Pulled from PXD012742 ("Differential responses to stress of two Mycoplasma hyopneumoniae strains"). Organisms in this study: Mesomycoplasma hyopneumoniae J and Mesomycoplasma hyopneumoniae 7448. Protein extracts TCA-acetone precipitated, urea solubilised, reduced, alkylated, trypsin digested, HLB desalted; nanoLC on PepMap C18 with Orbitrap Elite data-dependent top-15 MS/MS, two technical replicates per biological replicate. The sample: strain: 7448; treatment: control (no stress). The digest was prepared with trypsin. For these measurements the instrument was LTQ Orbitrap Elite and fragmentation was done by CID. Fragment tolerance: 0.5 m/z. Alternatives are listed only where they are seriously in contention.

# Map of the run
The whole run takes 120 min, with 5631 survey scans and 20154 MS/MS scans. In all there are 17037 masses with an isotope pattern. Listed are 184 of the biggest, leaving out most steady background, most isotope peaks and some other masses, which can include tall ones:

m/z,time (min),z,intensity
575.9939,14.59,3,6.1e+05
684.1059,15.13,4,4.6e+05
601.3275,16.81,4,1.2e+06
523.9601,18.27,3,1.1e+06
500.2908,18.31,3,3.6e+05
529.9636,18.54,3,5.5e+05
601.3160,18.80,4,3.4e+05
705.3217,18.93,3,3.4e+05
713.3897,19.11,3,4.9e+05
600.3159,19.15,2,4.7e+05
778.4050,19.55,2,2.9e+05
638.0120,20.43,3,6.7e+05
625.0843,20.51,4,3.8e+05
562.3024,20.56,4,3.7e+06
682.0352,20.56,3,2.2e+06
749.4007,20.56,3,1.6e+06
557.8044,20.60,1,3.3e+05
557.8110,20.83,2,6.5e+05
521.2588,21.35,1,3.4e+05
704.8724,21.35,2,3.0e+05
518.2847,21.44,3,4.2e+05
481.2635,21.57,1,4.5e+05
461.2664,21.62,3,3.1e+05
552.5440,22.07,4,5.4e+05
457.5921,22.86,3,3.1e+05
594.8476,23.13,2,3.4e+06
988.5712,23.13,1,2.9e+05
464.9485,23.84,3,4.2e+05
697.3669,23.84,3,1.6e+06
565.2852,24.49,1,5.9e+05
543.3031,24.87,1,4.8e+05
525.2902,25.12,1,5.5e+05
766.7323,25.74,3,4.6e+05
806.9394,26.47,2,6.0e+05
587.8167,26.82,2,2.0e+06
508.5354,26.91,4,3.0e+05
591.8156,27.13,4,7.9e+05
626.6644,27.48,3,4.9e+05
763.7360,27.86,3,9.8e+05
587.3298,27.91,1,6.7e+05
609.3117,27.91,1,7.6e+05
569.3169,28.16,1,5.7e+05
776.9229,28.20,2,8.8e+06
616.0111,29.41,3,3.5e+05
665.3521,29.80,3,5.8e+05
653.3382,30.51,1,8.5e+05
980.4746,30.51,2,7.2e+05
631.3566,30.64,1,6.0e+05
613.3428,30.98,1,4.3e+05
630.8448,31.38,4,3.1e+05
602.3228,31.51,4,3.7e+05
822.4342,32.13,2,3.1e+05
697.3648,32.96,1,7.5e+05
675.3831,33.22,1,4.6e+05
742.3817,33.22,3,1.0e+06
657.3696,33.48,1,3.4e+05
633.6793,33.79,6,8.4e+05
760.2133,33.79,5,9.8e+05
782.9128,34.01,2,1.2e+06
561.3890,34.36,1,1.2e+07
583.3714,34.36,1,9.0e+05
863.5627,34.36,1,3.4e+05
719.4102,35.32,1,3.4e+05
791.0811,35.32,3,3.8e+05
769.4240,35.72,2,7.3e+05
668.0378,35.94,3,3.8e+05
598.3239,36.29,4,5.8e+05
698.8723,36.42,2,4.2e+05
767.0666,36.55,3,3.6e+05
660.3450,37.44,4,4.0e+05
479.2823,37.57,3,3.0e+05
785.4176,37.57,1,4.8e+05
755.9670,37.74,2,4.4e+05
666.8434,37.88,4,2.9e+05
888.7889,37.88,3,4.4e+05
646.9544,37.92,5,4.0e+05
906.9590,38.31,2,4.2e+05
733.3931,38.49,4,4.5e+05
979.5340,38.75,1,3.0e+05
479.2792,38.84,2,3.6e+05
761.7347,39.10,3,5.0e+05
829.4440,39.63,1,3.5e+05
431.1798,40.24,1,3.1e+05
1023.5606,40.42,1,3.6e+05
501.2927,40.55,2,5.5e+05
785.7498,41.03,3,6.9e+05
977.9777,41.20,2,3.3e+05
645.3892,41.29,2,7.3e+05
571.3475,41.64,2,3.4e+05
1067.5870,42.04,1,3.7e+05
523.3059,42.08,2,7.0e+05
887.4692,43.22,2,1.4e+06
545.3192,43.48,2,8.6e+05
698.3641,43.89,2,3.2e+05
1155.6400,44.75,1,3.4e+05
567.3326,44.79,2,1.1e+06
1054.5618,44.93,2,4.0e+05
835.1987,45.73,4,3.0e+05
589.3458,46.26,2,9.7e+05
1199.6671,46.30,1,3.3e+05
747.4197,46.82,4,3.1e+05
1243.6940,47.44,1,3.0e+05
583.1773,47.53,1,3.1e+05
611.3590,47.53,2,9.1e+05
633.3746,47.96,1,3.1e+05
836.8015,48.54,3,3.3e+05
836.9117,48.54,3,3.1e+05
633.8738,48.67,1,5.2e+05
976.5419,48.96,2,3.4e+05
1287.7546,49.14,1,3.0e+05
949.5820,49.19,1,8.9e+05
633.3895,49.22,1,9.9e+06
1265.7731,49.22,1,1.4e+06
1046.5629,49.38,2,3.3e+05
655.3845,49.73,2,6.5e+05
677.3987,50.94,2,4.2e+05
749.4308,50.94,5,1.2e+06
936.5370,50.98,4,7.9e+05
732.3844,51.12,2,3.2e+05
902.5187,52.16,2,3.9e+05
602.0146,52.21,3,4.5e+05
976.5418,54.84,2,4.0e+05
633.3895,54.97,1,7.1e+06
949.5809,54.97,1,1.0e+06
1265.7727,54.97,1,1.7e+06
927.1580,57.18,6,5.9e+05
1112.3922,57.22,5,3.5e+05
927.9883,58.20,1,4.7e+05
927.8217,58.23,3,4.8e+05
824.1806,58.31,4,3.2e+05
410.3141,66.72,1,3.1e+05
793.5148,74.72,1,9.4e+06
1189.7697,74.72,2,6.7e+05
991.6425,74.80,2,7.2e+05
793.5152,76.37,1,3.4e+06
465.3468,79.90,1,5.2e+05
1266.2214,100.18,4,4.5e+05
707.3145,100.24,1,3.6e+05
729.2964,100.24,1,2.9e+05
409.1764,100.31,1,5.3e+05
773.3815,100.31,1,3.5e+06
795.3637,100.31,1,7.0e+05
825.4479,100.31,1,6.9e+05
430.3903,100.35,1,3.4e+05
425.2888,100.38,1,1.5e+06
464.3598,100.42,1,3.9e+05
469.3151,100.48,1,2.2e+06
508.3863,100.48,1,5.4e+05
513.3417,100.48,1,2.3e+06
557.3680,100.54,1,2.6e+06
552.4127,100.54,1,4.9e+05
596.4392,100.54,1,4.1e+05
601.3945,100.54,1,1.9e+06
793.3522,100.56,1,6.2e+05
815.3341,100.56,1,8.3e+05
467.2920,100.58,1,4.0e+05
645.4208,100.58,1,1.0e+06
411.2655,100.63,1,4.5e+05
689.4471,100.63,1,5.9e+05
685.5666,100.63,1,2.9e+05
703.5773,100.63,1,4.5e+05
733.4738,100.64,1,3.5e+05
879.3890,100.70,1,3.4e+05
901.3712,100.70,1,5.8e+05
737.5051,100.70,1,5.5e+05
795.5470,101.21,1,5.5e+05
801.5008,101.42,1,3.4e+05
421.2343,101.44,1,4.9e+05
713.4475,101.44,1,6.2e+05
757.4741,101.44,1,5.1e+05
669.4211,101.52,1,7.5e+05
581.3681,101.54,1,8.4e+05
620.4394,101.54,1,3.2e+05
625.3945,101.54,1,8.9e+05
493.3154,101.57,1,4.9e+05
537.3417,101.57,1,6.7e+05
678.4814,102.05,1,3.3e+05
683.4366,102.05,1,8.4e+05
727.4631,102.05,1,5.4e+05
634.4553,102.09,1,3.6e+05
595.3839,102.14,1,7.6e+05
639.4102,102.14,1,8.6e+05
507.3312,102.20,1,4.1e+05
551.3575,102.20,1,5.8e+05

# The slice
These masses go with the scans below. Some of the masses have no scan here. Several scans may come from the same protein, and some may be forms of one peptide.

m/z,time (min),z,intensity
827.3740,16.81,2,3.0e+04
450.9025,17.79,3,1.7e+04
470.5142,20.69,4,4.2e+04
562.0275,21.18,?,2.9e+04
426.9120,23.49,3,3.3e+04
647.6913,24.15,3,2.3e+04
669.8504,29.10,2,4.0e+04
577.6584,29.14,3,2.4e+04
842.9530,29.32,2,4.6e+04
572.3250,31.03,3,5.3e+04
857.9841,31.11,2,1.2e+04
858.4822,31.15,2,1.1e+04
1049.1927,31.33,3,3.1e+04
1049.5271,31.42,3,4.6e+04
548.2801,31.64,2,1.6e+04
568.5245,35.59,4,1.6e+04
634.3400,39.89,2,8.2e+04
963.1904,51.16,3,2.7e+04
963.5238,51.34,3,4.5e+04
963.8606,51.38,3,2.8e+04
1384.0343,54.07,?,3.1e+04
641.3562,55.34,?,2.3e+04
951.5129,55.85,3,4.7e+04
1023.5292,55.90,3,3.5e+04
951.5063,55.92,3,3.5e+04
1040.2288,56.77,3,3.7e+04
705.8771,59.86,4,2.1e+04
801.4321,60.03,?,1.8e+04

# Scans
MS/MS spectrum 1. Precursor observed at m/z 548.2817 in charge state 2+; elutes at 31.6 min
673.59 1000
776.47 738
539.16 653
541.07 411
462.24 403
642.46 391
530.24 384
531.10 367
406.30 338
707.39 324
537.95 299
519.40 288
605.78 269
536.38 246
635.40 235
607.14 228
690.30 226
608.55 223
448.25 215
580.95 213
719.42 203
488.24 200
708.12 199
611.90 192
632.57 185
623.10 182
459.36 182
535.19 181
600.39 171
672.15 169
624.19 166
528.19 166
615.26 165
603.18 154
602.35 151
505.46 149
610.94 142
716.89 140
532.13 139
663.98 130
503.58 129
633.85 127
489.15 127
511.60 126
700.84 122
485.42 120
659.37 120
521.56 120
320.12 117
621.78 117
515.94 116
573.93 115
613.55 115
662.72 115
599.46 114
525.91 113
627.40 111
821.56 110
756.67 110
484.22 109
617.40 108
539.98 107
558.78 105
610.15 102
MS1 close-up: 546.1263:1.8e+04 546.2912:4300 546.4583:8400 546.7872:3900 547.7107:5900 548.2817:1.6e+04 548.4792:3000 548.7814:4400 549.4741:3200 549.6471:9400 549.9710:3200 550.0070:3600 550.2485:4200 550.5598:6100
Shortlist:
1) DGFGSLIMQK | 99%
Source protein: Aminopeptidase (MHP7448_0129, Q4A8N5)
Fragment matches: 320.12 = b3, 406.30 = y3, 462.24 = y8^2, 519.40 = y4, 539.16 = parent-H2O^2, 719.42 = y6, 776.47 = y7

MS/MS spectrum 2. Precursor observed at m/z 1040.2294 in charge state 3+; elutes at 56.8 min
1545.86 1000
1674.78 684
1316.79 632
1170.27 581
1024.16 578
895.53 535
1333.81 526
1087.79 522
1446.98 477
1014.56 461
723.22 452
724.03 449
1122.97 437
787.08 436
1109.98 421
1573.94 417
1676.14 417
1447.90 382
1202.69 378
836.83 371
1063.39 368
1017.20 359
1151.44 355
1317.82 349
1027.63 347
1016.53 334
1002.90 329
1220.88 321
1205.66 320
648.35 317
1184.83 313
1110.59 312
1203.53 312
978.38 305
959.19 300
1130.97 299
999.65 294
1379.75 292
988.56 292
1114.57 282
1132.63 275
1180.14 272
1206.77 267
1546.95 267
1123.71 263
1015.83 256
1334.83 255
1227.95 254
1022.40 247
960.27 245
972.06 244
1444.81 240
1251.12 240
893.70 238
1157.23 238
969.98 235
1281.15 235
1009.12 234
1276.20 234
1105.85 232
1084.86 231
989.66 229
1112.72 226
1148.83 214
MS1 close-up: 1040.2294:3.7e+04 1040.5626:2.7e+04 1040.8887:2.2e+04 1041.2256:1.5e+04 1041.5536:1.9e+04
Shortlist:
1) (-17.03)-QRIESQGLFYQLVEKNDVNLISEAITK | 99%
Source protein: transketolase (tkt, Q4A7U3)
Fragment matches: 648.35 = y6, 723.22 = y13^2, 836.83 = y15^2, 893.70 = y16^2, 895.53 = b8, 959.19 = b16^2, 988.56 = y9, 989.66 = y9 M+1, 1016.53 = b17^2, 1087.79 = y10, 1112.72 = y19^2, 1122.97 = b19^2, 1202.69 = y11, 1203.53 = y11 M+1, 1205.66 = b10, 1206.77 = b10 M+1, 1316.79 = y12, 1317.82 = y12 M+1, 1333.81 = b11, 1334.83 = b11 M+1, 1379.75 = b24^2, 1444.81 = y13, 1545.86 = b13, 1546.95 = b13 M+1, 1573.94 = y14

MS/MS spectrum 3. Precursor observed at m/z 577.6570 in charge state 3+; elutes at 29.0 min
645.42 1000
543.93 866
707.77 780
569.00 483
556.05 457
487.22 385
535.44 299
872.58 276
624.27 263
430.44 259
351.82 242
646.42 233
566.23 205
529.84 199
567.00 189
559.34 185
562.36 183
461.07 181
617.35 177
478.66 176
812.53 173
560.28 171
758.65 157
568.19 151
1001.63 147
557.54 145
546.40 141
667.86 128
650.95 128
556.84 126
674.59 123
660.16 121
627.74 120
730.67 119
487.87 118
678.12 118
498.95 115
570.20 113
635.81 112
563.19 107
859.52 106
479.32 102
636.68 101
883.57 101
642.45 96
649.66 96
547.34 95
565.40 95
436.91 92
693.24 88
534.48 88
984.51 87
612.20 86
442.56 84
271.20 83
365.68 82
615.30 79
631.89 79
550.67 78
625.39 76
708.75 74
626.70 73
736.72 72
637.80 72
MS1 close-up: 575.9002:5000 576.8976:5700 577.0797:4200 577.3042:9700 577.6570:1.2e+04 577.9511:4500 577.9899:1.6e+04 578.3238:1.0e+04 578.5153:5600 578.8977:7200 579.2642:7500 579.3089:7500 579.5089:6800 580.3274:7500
Shortlist:
1) M(+15.99)LKNNIENLAINSLK | 99%
Source protein: transketolase (tkt, Q4A7U3)
Fragment matches: 430.44 = b7^2, 436.91 = y8^2, 487.22 = b8^2, 543.93 = b9^2, 615.30 = y11^2, 617.35 = b5, 635.81 = b11^2, 645.42 = y6, 646.42 = y6 M+1, 736.72 = b13^2, 859.52 = b7, 872.58 = y8, 1001.63 = y9

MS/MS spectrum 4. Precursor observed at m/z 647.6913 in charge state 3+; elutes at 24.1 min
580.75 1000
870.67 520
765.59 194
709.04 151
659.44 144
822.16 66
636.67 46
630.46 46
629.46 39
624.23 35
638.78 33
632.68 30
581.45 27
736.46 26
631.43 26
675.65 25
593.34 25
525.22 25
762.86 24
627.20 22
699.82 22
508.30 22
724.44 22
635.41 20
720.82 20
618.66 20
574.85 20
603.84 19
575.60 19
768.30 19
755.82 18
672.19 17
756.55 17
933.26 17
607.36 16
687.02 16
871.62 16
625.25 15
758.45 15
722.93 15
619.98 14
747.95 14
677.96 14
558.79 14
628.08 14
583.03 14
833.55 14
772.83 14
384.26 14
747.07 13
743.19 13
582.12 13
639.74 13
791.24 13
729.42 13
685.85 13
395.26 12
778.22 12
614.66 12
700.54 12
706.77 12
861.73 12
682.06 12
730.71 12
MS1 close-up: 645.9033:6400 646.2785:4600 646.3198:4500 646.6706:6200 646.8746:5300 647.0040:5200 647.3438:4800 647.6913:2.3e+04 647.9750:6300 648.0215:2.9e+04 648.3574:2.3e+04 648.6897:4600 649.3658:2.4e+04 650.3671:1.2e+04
Shortlist:
1) SNPILVGTVQEEVGSRGAK | 99%
Source protein: Aminopeptidase (MHP7448_0129, Q4A8N5)
Fragment matches: 508.30 = b5-NH3, 525.22 = b5, 580.75 = y11^2 or y17^3, 624.23 = b6, 625.25 = b6 M+1, 659.44 = y13^2, 709.04 = y14^2, 765.59 = y15^2, 822.16 = y16^2, 870.67 = y17^2

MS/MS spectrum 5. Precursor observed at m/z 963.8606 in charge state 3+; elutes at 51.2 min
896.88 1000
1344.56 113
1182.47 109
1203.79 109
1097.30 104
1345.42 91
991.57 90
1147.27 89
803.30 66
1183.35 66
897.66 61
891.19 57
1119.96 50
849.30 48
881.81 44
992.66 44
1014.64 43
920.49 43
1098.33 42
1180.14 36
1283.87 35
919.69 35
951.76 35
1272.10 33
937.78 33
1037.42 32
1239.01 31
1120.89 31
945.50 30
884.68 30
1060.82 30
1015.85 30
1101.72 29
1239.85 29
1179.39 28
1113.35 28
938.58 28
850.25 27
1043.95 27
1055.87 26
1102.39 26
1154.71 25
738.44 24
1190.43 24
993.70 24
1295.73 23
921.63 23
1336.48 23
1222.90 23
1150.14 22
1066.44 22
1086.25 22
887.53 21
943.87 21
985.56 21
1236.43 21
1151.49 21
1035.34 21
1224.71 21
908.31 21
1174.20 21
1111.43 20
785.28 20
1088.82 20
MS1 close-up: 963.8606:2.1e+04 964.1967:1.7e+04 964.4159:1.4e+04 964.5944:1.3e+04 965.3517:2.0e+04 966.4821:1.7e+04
Shortlist:
1) SLPNLAVYRPGDEN(+0.98)ELKAAYELILAK via the M+1 peak | 55%
2) SLPNLAVYRPGDENELKAAYELILAK via the M+2 peak | 30%
Deamidation and a 13C precursor both add about 1 Da.
Source protein: transketolase (tkt, Q4A7U3)
Fragment matches (top candidate): 896.88 = y24^3, 920.49 = y8, 921.63 = y8 M+1, 991.57 = y9, 992.66 = y9 M+1, 1014.64 = b9, 1147.27 = y20^2, 1182.47 = y21^2, 1344.56 = y24^2

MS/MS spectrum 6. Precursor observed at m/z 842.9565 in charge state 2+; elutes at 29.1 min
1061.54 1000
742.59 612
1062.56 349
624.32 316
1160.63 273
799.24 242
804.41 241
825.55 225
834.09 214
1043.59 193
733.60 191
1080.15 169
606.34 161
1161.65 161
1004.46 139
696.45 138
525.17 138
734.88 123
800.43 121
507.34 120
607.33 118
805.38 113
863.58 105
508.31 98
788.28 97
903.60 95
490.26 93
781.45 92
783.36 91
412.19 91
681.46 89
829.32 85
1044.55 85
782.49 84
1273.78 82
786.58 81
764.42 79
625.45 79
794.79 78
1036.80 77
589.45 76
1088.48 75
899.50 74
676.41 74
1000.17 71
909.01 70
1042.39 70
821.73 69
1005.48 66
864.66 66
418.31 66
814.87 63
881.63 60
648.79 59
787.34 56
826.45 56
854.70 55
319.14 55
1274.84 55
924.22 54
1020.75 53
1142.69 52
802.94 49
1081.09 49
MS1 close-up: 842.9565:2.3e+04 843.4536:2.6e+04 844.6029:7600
Compared with scan 4, the neutral mass is about 256.15 Da lighter. Recurring here: that scan's b5 and b6. Shifted by that mass, divided by the ion's charge: scan 4's y17^2 to 742.59 (y14^2 here).
Shortlist:
1) SNPILVGTVQEEVGSR | 99%
Source protein: Aminopeptidase (MHP7448_0129, Q4A8N5)
Fragment matches: 319.14 = y3, 412.19 = b4, 418.31 = y4, 507.34 = b5-H2O, 525.17 = b5, 606.34 = b6-H2O, 624.32 = b6, 625.45 = b6 M+1, 676.41 = y6, 681.46 = b7, 742.59 = y14^2, 764.42 = b8-H2O, 804.41 = y7, 805.38 = y7 M+1, 834.09 = parent-H2O^2, 863.58 = b9-H2O, 864.66 = b9-H2O M+1, 881.63 = b9, 1004.46 = y9, 1005.48 = y9 M+1, 1043.59 = y10-H2O, 1044.55 = y10-H2O M+1, 1061.54 = y10, 1062.56 = y10 M+1, 1142.69 = y11-H2O, 1160.63 = y11, 1161.65 = y11 M+1, 1273.78 = y12, 1274.84 = y12 M+1

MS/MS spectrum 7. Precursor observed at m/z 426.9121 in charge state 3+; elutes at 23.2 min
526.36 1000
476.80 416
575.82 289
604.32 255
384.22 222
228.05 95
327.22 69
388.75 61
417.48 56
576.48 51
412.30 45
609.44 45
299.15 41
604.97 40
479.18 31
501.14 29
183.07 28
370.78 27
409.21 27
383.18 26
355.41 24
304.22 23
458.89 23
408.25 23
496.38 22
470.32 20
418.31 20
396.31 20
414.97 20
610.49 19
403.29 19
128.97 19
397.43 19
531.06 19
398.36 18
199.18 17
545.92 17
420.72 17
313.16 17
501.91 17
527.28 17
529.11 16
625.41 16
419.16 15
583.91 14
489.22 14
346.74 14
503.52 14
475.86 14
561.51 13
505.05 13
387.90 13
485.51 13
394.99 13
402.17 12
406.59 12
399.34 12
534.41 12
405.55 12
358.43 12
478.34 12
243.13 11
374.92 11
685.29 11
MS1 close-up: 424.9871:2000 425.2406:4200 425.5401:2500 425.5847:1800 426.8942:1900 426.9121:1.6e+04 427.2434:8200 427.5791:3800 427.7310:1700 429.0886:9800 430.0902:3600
Shortlist:
1) AGVVVIDELAHR | 99%
Source protein: Aminopeptidase (MHP7448_0129, Q4A8N5)
Fragment matches: 228.05 = b3, 327.22 = b4, 370.78 = y6^2, 383.18 = y3, 384.22 = y10^3, 408.25 = b5-H2O, 476.80 = y8^2, 496.38 = y4, 526.36 = y9^2, 575.82 = y10^2, 604.32 = y11^2

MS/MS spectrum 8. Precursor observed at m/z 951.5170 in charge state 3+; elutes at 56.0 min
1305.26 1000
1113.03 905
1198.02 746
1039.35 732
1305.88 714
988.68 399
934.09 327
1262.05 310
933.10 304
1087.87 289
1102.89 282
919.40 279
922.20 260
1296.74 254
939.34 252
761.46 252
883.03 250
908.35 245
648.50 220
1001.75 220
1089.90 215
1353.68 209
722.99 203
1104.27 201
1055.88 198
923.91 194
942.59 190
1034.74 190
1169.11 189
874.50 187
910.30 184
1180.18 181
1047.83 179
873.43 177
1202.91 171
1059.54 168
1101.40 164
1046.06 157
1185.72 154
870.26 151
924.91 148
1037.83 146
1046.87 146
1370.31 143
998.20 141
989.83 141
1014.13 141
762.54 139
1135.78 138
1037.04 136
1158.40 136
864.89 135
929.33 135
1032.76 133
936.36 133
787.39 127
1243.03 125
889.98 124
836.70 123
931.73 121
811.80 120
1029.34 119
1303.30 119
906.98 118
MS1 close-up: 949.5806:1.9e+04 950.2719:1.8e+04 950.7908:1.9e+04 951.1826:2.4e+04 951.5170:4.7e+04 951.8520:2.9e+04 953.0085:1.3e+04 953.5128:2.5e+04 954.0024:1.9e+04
Shortlist:
1) IESQGLFYQ(+0.98)LVEKNDVNLISEAITK | 35%
2) IESQ(+0.98)GLFYQLVEKNDVNLISEAITK | 25%
3) IESQGLFYQLVEKNDVNLISEAITK via the M+1 peak | 25%
Deamidation and a 13C precursor both add about 1 Da.
Source protein: transketolase (tkt, Q4A7U3)
Fragment matches (top candidate): 648.50 = y6, 722.99 = y13^2, 761.46 = y7, 762.54 = y7 M+1, 874.50 = y8 or b15-H2O^2, 933.10 = b16^2, 988.68 = y9, 989.83 = y9 M+1, 1087.87 = y10, 1113.03 = y19^2, 1198.02 = y21^2, 1202.91 = y11, 1262.05 = y22^2, 1303.30 = b23^2, 1305.88 = y23^2, 1370.31 = y24^2

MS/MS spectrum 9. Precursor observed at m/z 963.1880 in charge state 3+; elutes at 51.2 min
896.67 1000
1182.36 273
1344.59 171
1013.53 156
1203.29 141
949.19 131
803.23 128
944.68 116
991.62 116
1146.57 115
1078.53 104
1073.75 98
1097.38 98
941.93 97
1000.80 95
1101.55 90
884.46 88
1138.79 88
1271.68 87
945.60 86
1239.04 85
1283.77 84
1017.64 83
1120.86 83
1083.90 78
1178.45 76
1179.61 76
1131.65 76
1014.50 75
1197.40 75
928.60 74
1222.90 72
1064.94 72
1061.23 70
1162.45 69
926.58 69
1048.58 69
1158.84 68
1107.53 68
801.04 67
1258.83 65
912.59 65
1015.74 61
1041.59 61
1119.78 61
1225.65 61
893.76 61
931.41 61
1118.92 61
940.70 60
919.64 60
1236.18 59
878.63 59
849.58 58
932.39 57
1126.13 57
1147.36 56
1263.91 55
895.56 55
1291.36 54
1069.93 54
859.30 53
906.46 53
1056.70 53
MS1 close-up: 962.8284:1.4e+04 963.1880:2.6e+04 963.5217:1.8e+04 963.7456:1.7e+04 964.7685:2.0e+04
Shortlist:
1) SLPNLAVYRPGDENELKAAYELILAK | 99%
Source protein: transketolase (tkt, Q4A7U3)
Fragment matches: 803.23 = y14^2, 849.58 = y7, 896.67 = y24^3, 949.19 = b17^2, 991.62 = y9, 1097.38 = y19^2, 1101.55 = b20^2 or y10-H2O, 1119.78 = y10, 1146.57 = y20^2, 1182.36 = y21^2, 1239.04 = y22^2, 1283.77 = b12

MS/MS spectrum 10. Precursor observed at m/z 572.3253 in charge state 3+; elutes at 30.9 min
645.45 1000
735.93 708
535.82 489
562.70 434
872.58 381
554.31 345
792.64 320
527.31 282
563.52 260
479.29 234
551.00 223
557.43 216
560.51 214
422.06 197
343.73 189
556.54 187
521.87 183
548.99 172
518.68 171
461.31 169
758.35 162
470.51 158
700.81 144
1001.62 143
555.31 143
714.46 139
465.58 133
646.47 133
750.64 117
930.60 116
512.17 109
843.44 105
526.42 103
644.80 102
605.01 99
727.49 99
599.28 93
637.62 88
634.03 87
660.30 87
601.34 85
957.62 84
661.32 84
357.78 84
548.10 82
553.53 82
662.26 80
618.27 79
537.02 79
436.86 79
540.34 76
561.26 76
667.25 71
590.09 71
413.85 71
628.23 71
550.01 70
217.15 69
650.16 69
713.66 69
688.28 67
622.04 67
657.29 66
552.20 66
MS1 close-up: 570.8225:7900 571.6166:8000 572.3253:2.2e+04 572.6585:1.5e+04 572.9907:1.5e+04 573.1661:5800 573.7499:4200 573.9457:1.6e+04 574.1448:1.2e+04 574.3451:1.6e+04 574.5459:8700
Relative to scan 3, the neutral mass is about 16.00 Da lighter. Recurring here: scan 3's y6, y8, y8^2 and y9. Shifted by that mass, divided by the ion's charge: scan 3's b5 to 601.34, b7 to 843.44, b8^2 to 479.29, b9^2 to 535.82.
Shortlist:
1) MLKNNIENLAINSLK | 99%
Source protein: transketolase (tkt, Q4A7U3)
Fragment matches: 217.15 = a2, 357.78 = b6^2, 436.86 = y8^2, 461.31 = y4, 479.29 = b8^2, 535.82 = b9^2, 548.99 = y10-H2O^2, 601.34 = b5, 645.45 = y6, 646.47 = y6 M+1, 714.46 = b6, 735.93 = y13^2, 792.64 = y14^2, 843.44 = b7, 872.58 = y8, 957.62 = b8, 1001.62 = y9

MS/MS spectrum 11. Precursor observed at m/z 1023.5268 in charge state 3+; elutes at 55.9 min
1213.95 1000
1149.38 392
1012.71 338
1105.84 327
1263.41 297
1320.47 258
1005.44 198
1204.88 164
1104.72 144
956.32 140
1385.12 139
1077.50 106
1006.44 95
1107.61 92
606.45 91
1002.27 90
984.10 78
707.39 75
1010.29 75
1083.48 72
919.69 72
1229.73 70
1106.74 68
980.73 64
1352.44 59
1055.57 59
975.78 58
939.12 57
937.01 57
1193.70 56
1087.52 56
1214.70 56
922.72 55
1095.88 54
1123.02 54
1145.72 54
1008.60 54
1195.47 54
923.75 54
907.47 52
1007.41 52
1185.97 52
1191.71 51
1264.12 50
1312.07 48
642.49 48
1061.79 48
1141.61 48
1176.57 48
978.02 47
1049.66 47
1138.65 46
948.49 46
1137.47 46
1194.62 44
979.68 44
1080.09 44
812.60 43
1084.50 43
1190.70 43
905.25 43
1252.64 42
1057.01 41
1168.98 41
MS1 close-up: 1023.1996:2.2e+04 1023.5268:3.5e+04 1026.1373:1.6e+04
Shortlist:
1) VSLENVESGEIQTFQIVSSIDADPFKSK via the M+1 peak | 30%
2) VSLENVESGEIQTFQ(+0.98)IVSSIDADPFKSK | 25%
3) VSLENVESGEIQ(+0.98)TFQIVSSIDADPFKSK | 25%
4) VSLEN(+0.98)VESGEIQTFQIVSSIDADPFKSK | 5%
Deamidation and a 13C precursor both add about 1 Da.
Source protein: Transcription elongation factor GreA (greA, Q4A759)
Fragment matches (top candidate): 606.45 = y5, 642.49 = b6, 907.47 = y8, 956.32 = y17^2, 1012.71 = y18^2, 1077.50 = y19^2, 1105.84 = y20^2, 1107.61 = y10, 1149.38 = y21^2, 1176.57 = y11-H2O, 1204.88 = y22-H2O^2, 1213.95 = y22^2, 1263.41 = y23^2, 1320.47 = y24^2, 1385.12 = y25^2

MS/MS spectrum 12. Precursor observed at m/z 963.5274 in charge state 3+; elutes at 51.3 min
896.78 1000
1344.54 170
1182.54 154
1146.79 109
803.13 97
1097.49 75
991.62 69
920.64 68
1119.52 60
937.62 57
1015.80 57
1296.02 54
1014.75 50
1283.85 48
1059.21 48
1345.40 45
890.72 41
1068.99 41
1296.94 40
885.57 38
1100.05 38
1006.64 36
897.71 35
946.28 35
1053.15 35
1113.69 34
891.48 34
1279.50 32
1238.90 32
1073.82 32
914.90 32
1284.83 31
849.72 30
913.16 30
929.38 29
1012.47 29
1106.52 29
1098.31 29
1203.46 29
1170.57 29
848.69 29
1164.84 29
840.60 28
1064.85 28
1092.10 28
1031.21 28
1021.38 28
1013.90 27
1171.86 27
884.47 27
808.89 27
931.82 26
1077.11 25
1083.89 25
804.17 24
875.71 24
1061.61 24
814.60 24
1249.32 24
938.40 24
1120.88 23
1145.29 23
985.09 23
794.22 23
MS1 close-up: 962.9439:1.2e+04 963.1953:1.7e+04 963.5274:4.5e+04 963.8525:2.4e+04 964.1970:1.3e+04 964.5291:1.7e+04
Relative to scan 9, this peptide measures about 1.02 Da heavier. The peaks in common include scan 9's b12, y9, y21^2 and y24^3.
Shortlist:
1) SLPNLAVYRPGDEN(+0.98)ELKAAYELILAK | 60%
2) SLPN(+0.98)LAVYRPGDENELKAAYELILAK | 15%
3) SLPNLAVYRPGDENELKAAYELILAK via the M+1 peak | 10%
Source protein: transketolase (tkt, Q4A7U3)
Fragment matches (top candidate): 896.78 = y24^3, 920.64 = y8, 991.62 = y9, 1014.75 = b9, 1182.54 = y21^2, 1283.85 = b12, 1284.83 = b12 M+1, 1344.54 = y24^2

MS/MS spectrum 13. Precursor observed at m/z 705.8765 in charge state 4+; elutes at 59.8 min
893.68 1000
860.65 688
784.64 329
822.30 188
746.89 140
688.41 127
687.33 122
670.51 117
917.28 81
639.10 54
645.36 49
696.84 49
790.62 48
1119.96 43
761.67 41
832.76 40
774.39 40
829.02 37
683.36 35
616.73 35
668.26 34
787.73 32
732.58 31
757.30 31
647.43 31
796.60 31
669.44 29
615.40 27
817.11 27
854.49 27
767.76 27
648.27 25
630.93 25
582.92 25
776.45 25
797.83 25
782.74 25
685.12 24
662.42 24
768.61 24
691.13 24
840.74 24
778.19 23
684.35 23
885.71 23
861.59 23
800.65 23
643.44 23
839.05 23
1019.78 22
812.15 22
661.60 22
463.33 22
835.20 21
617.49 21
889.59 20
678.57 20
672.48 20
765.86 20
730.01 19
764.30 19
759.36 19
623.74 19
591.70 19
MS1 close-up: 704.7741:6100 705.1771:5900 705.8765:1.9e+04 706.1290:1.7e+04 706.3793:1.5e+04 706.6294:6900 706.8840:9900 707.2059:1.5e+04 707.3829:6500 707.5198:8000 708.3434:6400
Shortlist:
1) AAVDLIEAFILEYGQKEHQELIYK | 99%
Source protein: Aminopeptidase (MHP7448_0129, Q4A8N5)
Fragment matches: 647.43 = y5-H2O, 687.33 = y11^2, 746.89 = y18^3, 784.64 = y19^3, 822.30 = y20^3, 860.65 = y21^3, 893.68 = y22^3, 917.28 = y23^3

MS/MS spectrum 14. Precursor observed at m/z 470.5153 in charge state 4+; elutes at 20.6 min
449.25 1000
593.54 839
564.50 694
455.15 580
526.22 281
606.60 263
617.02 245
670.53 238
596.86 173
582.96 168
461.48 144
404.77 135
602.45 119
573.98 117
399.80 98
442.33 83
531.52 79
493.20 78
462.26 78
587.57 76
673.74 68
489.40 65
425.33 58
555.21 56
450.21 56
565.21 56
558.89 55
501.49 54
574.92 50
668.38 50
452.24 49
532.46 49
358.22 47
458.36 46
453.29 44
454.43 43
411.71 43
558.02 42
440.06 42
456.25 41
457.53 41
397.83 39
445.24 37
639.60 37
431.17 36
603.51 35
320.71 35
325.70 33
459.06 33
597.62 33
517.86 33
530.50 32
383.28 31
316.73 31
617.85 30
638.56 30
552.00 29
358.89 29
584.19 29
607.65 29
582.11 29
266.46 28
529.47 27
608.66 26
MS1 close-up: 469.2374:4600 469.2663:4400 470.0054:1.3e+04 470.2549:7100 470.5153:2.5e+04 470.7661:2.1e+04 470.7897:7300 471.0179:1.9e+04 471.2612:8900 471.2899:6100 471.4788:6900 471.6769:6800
Shortlist:
1) TSDVHGAPLGNDILTLKK | 99%
Source protein: transketolase (tkt, Q4A7U3)
Fragment matches: 404.77 = y11^3, 489.40 = y4, 526.22 = y15^3, 564.50 = y16^3, 573.98 = b12-H2O^2, 582.96 = b12^2, 593.54 = y17^3, 602.45 = y5, 603.51 = y5 M+1, 606.60 = y11^2, 668.38 = b7, 670.53 = y13^2

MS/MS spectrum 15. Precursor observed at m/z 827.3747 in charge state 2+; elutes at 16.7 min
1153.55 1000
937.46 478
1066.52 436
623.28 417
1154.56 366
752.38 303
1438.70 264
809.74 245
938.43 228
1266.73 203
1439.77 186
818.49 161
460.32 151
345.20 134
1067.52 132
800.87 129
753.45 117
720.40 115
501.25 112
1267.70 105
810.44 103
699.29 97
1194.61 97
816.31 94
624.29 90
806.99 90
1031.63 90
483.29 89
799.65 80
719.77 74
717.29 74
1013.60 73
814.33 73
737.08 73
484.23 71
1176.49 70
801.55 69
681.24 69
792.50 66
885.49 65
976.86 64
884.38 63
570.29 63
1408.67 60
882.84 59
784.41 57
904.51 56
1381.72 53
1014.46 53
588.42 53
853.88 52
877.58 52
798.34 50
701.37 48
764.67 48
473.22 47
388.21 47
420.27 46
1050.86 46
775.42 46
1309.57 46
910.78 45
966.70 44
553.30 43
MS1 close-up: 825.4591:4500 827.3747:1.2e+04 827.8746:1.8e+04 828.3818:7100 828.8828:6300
Shortlist:
1) SQGDLSENAEYDVAR | 99%
Source protein: Transcription elongation factor GreA (greA, Q4A759)
Fragment matches: 345.20 = y3, 388.21 = b4, 460.32 = y4, 473.22 = a5, 483.29 = b5-H2O, 501.25 = b5, 570.29 = b6-H2O, 588.42 = b6, 623.28 = y5, 624.29 = y5 M+1, 699.29 = b7-H2O, 717.29 = b7, 719.77 = y13^2, 752.38 = y6, 753.45 = y6 M+1, 814.33 = b8-NH3, 818.49 = parent-H2O^2, 884.38 = b9-H2O, 885.49 = b9-NH3, 937.46 = y8, 938.43 = y8 M+1, 1013.60 = b10-H2O, 1066.52 = y9, 1067.52 = y9 M+1, 1153.55 = y10, 1154.56 = y10 M+1, 1176.49 = b11-H2O, 1194.61 = b11, 1266.73 = y11, 1267.70 = y11 M+1, 1309.57 = b12, 1381.72 = y12, 1408.67 = b13, 1438.70 = y13, 1439.77 = y13 M+1

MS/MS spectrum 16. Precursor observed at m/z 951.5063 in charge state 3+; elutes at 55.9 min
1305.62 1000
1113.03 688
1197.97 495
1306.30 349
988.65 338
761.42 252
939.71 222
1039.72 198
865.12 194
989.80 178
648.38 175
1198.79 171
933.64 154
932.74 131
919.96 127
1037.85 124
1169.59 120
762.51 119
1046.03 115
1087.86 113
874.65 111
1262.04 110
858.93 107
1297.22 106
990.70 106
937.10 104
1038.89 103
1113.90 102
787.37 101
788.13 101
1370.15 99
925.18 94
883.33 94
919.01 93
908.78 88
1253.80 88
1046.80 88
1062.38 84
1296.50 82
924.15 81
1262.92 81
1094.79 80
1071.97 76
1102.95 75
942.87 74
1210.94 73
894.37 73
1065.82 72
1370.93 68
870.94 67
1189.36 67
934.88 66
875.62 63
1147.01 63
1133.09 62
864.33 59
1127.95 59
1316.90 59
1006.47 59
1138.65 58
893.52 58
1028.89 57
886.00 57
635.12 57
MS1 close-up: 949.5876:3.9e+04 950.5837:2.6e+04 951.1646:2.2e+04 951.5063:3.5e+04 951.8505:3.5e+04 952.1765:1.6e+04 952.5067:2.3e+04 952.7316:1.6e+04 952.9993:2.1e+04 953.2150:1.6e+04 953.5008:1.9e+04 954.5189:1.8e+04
Against scan 2, this peptide measures about 266.17 Da lighter. Shared peaks include that scan's y6, y9, y10, y12, y16^2 and y19^2.
Shortlist:
1) IESQGLFYQ(+0.98)LVEKNDVNLISEAITK | 80%
2) IESQGLFYQLVEKN(+0.98)DVNLISEAITK | 5%
Positional isomers that this scan does not fully resolve.
Source protein: transketolase (tkt, Q4A7U3)
Fragment matches (top candidate): 648.38 = y6, 761.42 = y7, 762.51 = y7 M+1, 787.37 = y14^2, 874.65 = y8, 875.62 = y8 M+1, 893.52 = y16^2, 924.15 = b16-H2O^2, 988.65 = y9, 989.80 = y9 M+1, 1039.72 = y18^2, 1087.86 = y10, 1113.03 = y19^2, 1169.59 = y20^2, 1189.36 = y21-H2O^2, 1197.97 = y21^2, 1305.62 = y23^2, 1316.90 = y12, 1370.15 = y24^2

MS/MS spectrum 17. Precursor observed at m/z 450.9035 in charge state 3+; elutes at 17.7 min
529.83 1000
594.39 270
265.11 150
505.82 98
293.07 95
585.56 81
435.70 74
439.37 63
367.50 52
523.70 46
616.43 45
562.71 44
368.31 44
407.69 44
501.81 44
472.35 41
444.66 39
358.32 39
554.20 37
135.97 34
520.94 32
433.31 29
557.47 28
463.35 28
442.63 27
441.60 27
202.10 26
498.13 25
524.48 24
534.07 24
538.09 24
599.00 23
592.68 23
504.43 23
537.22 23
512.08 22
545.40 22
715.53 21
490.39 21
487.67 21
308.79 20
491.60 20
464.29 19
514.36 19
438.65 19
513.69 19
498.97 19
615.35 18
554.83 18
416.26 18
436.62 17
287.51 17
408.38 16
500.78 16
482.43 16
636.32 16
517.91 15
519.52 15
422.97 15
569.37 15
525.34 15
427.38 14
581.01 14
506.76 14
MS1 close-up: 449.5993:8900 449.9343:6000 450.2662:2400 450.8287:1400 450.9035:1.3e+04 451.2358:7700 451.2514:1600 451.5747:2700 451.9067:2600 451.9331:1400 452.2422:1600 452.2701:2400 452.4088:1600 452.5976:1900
Shortlist:
1) YEDEVVAELKR | 99%
Source protein: Aminopeptidase (MHP7448_0129, Q4A8N5)
Fragment matches: 265.11 = a2, 293.07 = b2, 308.79 = y5^2, 358.32 = y6^2, 407.69 = y7^2, 472.35 = y8^2, 529.83 = y9^2, 537.22 = b4, 545.40 = y4, 585.56 = y10-H2O^2, 594.39 = y10^2, 616.43 = y5, 715.53 = y6

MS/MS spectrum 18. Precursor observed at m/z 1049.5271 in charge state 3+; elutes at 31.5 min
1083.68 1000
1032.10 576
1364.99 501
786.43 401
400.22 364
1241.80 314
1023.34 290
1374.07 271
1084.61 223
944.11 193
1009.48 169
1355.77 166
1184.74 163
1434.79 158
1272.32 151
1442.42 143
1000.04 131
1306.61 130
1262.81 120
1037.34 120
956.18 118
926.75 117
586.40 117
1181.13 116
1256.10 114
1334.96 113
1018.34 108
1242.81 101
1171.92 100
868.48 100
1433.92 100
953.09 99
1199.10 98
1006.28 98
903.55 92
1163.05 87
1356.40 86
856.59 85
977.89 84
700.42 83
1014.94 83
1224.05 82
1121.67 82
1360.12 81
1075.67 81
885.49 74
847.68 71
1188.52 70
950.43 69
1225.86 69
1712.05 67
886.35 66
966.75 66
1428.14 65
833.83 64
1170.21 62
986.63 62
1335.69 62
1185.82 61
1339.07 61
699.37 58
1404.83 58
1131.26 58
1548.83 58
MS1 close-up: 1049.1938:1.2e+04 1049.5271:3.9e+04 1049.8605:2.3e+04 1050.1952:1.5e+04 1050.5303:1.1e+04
Shortlist:
1) YVSQGGGTDAEKLQYSGYGTPTVSISVPQR via the M+1 peak | 95%
Source protein: Aminopeptidase (MHP7448_0129, Q4A8N5)
Fragment matches: 400.22 = y3, 586.40 = y5, 699.37 = y6, 786.43 = y7, 847.68 = y16-H2O^2, 856.59 = y16^2, 868.48 = y8-NH3, 885.49 = y8, 944.11 = b18-H2O^2, 953.09 = b18^2, 986.63 = y9, 1032.10 = b20^2, 1083.68 = y10, 1084.61 = y10 M+1, 1131.26 = b22^2, 1184.74 = y11, 1185.82 = y11 M+1, 1199.10 = y22^2, 1224.05 = b24^2, 1241.80 = y12, 1242.81 = y12 M+1, 1306.61 = b13 or y25^2, 1334.96 = y26^2, 1364.99 = b27-H2O^2, 1374.07 = b27^2, 1404.83 = y13, 1434.79 = b14, 1442.42 = y28^2, 1548.83 = y15, 1712.05 = y16

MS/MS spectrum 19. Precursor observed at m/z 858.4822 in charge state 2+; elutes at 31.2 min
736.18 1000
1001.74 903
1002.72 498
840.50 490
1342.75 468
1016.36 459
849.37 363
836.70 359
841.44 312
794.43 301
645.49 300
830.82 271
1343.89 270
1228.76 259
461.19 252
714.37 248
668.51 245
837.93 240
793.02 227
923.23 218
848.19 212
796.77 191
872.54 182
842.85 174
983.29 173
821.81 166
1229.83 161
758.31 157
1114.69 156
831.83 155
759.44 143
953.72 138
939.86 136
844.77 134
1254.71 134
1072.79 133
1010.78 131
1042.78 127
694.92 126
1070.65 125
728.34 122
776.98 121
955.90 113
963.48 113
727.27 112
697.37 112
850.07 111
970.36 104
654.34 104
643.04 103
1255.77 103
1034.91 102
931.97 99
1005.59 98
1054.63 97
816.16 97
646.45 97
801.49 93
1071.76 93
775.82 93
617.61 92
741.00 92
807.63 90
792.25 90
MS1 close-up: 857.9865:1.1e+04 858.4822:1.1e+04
Shortlist:
1) MLKNNIENLAINSLK via the M+1 peak | 98%
Source protein: transketolase (tkt, Q4A7U3)
Fragment matches: 461.19 = y4, 645.49 = y6, 646.45 = y6 M+1, 697.37 = b6-NH3, 714.37 = b6, 736.18 = y13^2, 758.31 = y7, 849.37 = parent-H2O^2, 872.54 = y8, 1001.74 = y9, 1002.72 = y9 M+1, 1070.65 = b9, 1071.76 = b9 M+1, 1114.69 = y10, 1228.76 = y11, 1229.83 = y11 M+1, 1254.71 = b11, 1255.77 = b11 M+1, 1342.75 = y12, 1343.89 = y12 M+1

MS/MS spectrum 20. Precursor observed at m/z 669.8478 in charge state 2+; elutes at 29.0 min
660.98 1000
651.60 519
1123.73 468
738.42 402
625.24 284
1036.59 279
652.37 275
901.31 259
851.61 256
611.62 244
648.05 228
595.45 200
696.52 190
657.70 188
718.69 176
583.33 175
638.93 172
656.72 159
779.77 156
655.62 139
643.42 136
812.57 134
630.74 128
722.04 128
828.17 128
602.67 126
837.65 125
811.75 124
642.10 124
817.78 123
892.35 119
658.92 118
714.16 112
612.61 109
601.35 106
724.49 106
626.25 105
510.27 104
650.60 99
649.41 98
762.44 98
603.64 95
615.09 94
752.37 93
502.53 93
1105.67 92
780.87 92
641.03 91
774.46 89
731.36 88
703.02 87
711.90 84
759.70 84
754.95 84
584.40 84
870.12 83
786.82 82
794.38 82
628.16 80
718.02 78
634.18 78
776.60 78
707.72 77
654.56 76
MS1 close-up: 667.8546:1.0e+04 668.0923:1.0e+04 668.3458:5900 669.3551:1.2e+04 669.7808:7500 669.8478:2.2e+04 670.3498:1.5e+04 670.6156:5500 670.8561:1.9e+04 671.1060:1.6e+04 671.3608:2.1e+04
Shortlist:
1) NTSGQILDYISK | 99%
Source protein: transketolase (tkt, Q4A7U3)
Fragment matches: 510.27 = y4, 583.33 = b6-H2O, 584.40 = b6-H2O M+1, 601.35 = b6, 625.24 = y5, 626.25 = y5 M+1, 660.98 = parent-H2O^2, 738.42 = y6, 851.61 = y7, 1036.59 = y9, 1105.67 = b10, 1123.73 = y10

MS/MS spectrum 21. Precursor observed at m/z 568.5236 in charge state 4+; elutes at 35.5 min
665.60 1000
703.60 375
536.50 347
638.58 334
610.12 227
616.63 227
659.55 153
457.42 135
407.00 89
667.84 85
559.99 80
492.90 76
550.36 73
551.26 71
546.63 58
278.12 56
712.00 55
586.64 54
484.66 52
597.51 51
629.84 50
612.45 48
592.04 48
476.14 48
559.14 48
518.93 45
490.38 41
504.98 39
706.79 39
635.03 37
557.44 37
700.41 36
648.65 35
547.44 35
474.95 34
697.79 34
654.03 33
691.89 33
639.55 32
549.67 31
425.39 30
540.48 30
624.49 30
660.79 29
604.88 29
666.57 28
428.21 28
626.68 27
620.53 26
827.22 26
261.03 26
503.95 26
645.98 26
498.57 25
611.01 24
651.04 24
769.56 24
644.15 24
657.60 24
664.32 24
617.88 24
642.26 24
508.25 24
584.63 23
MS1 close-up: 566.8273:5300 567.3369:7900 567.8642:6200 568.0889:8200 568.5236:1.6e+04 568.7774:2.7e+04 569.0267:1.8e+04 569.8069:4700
Shortlist:
1) YNFGHDDFGFSAPADKILEK | 99%
Source protein: transketolase (tkt, Q4A7U3)
Fragment matches: 278.12 = b2, 407.00 = y11^3 or b3-H2O, 457.42 = y8^2, 536.50 = y10^2, 610.12 = y11^2, 616.63 = y17^3, 638.58 = y12^2, 659.55 = y18-H2O^3, 665.60 = y18^3, 703.60 = y19^3

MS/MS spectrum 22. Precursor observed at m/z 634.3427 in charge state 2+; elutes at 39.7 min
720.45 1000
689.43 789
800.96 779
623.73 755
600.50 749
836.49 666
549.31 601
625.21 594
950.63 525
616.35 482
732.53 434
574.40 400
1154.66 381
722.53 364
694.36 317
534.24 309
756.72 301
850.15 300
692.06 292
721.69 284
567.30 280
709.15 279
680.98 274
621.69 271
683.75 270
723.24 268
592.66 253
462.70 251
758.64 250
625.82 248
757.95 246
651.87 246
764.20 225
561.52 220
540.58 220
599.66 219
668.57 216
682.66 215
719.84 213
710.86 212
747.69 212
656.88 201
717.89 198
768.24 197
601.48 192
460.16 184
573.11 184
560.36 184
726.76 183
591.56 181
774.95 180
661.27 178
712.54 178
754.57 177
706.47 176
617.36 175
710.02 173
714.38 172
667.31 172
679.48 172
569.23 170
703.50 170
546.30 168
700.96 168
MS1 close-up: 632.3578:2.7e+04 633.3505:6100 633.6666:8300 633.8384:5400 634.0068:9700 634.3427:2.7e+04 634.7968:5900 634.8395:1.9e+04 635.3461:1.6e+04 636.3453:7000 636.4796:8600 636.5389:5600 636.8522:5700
Shortlist:
1) IGFNFDNLVTK | 99%
Source protein: transketolase (tkt, Q4A7U3)
Fragment matches: 549.31 = y9^2, 574.40 = y5, 625.21 = parent-H2O^2, 689.43 = y6, 694.36 = b6, 836.49 = y7, 950.63 = y8, 1154.66 = y10

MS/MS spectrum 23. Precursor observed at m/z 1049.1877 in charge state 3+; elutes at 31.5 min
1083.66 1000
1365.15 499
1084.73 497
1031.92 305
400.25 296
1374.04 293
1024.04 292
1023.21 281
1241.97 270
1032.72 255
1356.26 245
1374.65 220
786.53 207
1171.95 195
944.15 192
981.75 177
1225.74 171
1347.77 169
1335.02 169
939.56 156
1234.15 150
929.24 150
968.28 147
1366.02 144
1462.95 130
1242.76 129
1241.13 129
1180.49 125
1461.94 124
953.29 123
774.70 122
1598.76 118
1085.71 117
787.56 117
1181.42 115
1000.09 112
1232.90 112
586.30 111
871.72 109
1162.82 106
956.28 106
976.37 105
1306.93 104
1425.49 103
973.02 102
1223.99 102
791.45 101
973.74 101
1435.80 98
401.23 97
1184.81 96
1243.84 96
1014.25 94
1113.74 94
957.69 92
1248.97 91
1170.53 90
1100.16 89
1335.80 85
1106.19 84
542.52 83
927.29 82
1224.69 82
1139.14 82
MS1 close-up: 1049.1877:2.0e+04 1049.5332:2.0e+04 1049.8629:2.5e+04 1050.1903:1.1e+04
Shortlist:
1) YVSQGGGTDAEKLQYSGYGTPTVSISVPQR | 90%
Source protein: Aminopeptidase (MHP7448_0129, Q4A8N5)
Fragment matches: 400.25 = y3, 401.23 = y3 M+1, 542.52 = y10^2, 586.30 = y5, 786.53 = y7, 787.56 = y7 M+1, 871.72 = b17^2, 944.15 = b18-H2O^2, 953.29 = b18^2, 981.75 = b19^2, 1023.21 = b20-H2O^2, 1031.92 = b20^2, 1083.66 = y10, 1084.73 = y10 M+1, 1180.49 = b23^2, 1184.81 = y11, 1223.99 = b24^2, 1241.97 = y12, 1335.02 = y26^2, 1365.15 = b27-H2O^2 or b27-NH3^2, 1374.04 = b27^2, 1461.94 = y14, 1462.95 = y14 M+1

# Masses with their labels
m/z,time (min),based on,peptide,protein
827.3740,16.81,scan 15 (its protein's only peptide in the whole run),SQGDLSENAEYDVAR,greA (rests on one peptide)
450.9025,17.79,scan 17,YEDEVVAELKR,Aminopeptidase (Q4A8N5)
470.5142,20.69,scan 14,TSDVHGAPLGNDILTLKK,tkt
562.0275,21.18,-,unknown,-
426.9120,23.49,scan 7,AGVVVIDELAHR,Aminopeptidase (Q4A8N5)
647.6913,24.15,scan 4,SNPILVGTVQEEVGSRGAK,Aminopeptidase (Q4A8N5)
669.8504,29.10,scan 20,NTSGQILDYISK,tkt
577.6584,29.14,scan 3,M(+15.99)LKNNIENLAINSLK,tkt
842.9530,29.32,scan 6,SNPILVGTVQEEVGSR,Aminopeptidase (Q4A8N5)
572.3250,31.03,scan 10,MLKNNIENLAINSLK,tkt
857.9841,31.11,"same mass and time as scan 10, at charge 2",MLKNNIENLAINSLK,tkt
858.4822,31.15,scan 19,MLKNNIENLAINSLK via the M+1 peak,tkt
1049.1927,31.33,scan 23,YVSQGGGTDAEKLQYSGYGTPTVSISVPQR,Aminopeptidase (Q4A8N5)
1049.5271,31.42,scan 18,YVSQGGGTDAEKLQYSGYGTPTVSISVPQR via the M+1 peak,Aminopeptidase (Q4A8N5)
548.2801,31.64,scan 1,DGFGSLIMQK,Aminopeptidase (Q4A8N5)
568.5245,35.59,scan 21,YNFGHDDFGFSAPADKILEK,tkt
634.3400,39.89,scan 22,IGFNFDNLVTK,tkt
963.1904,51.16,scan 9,SLPNLAVYRPGDENELKAAYELILAK,tkt
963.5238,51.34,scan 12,SLPNLAVYRPGDEN(+0.98)ELKAAYELILAK (modification uncertain),tkt
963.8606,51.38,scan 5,SLPNLAVYRPGDEN(+0.98)ELKAAYELILAK via the M+1 peak (uncertain),tkt
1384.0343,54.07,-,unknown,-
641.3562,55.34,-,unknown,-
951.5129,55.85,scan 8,IESQGLFYQ(+0.98)LVEKNDVNLISEAITK (uncertain),tkt
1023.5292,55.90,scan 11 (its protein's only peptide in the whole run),VSLENVESGEIQTFQIVSSIDADPFKSK via the M+1 peak (uncertain),greA (rests on one peptide)
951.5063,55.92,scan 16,IESQGLFYQ(+0.98)LVEKNDVNLISEAITK (site uncertain),tkt
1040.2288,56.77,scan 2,(-17.03)-QRIESQGLFYQLVEKNDVNLISEAITK,tkt
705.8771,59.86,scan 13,AAVDLIEAFILEYGQKEHQELIYK,Aminopeptidase (Q4A8N5)
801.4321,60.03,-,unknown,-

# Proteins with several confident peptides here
- Scans 1, 4, 6, 7, 13, 17, 18 and 23: 7 peptides of Aminopeptidase (MHP7448_0129, Q4A8N5). These scans cover residues 19-29, 41-50, 182-193, 201-219, 288-317 and 333-356 of its 356 residues.
- Scans 2, 3, 5, 8, 9, 10, 12, 14, 16, 19, 20, 21 and 22: 8 peptides of transketolase (tkt, Q4A7U3). These scans cover residues 1-15, 200-226, 251-268, 334-345, 459-484 and 579-609 of its 615 residues.
- Scans 11 and 15: 2 peptides of Transcription elongation factor GreA (greA, Q4A759). These scans cover residues 43-57 and 95-122 of its 160 residues.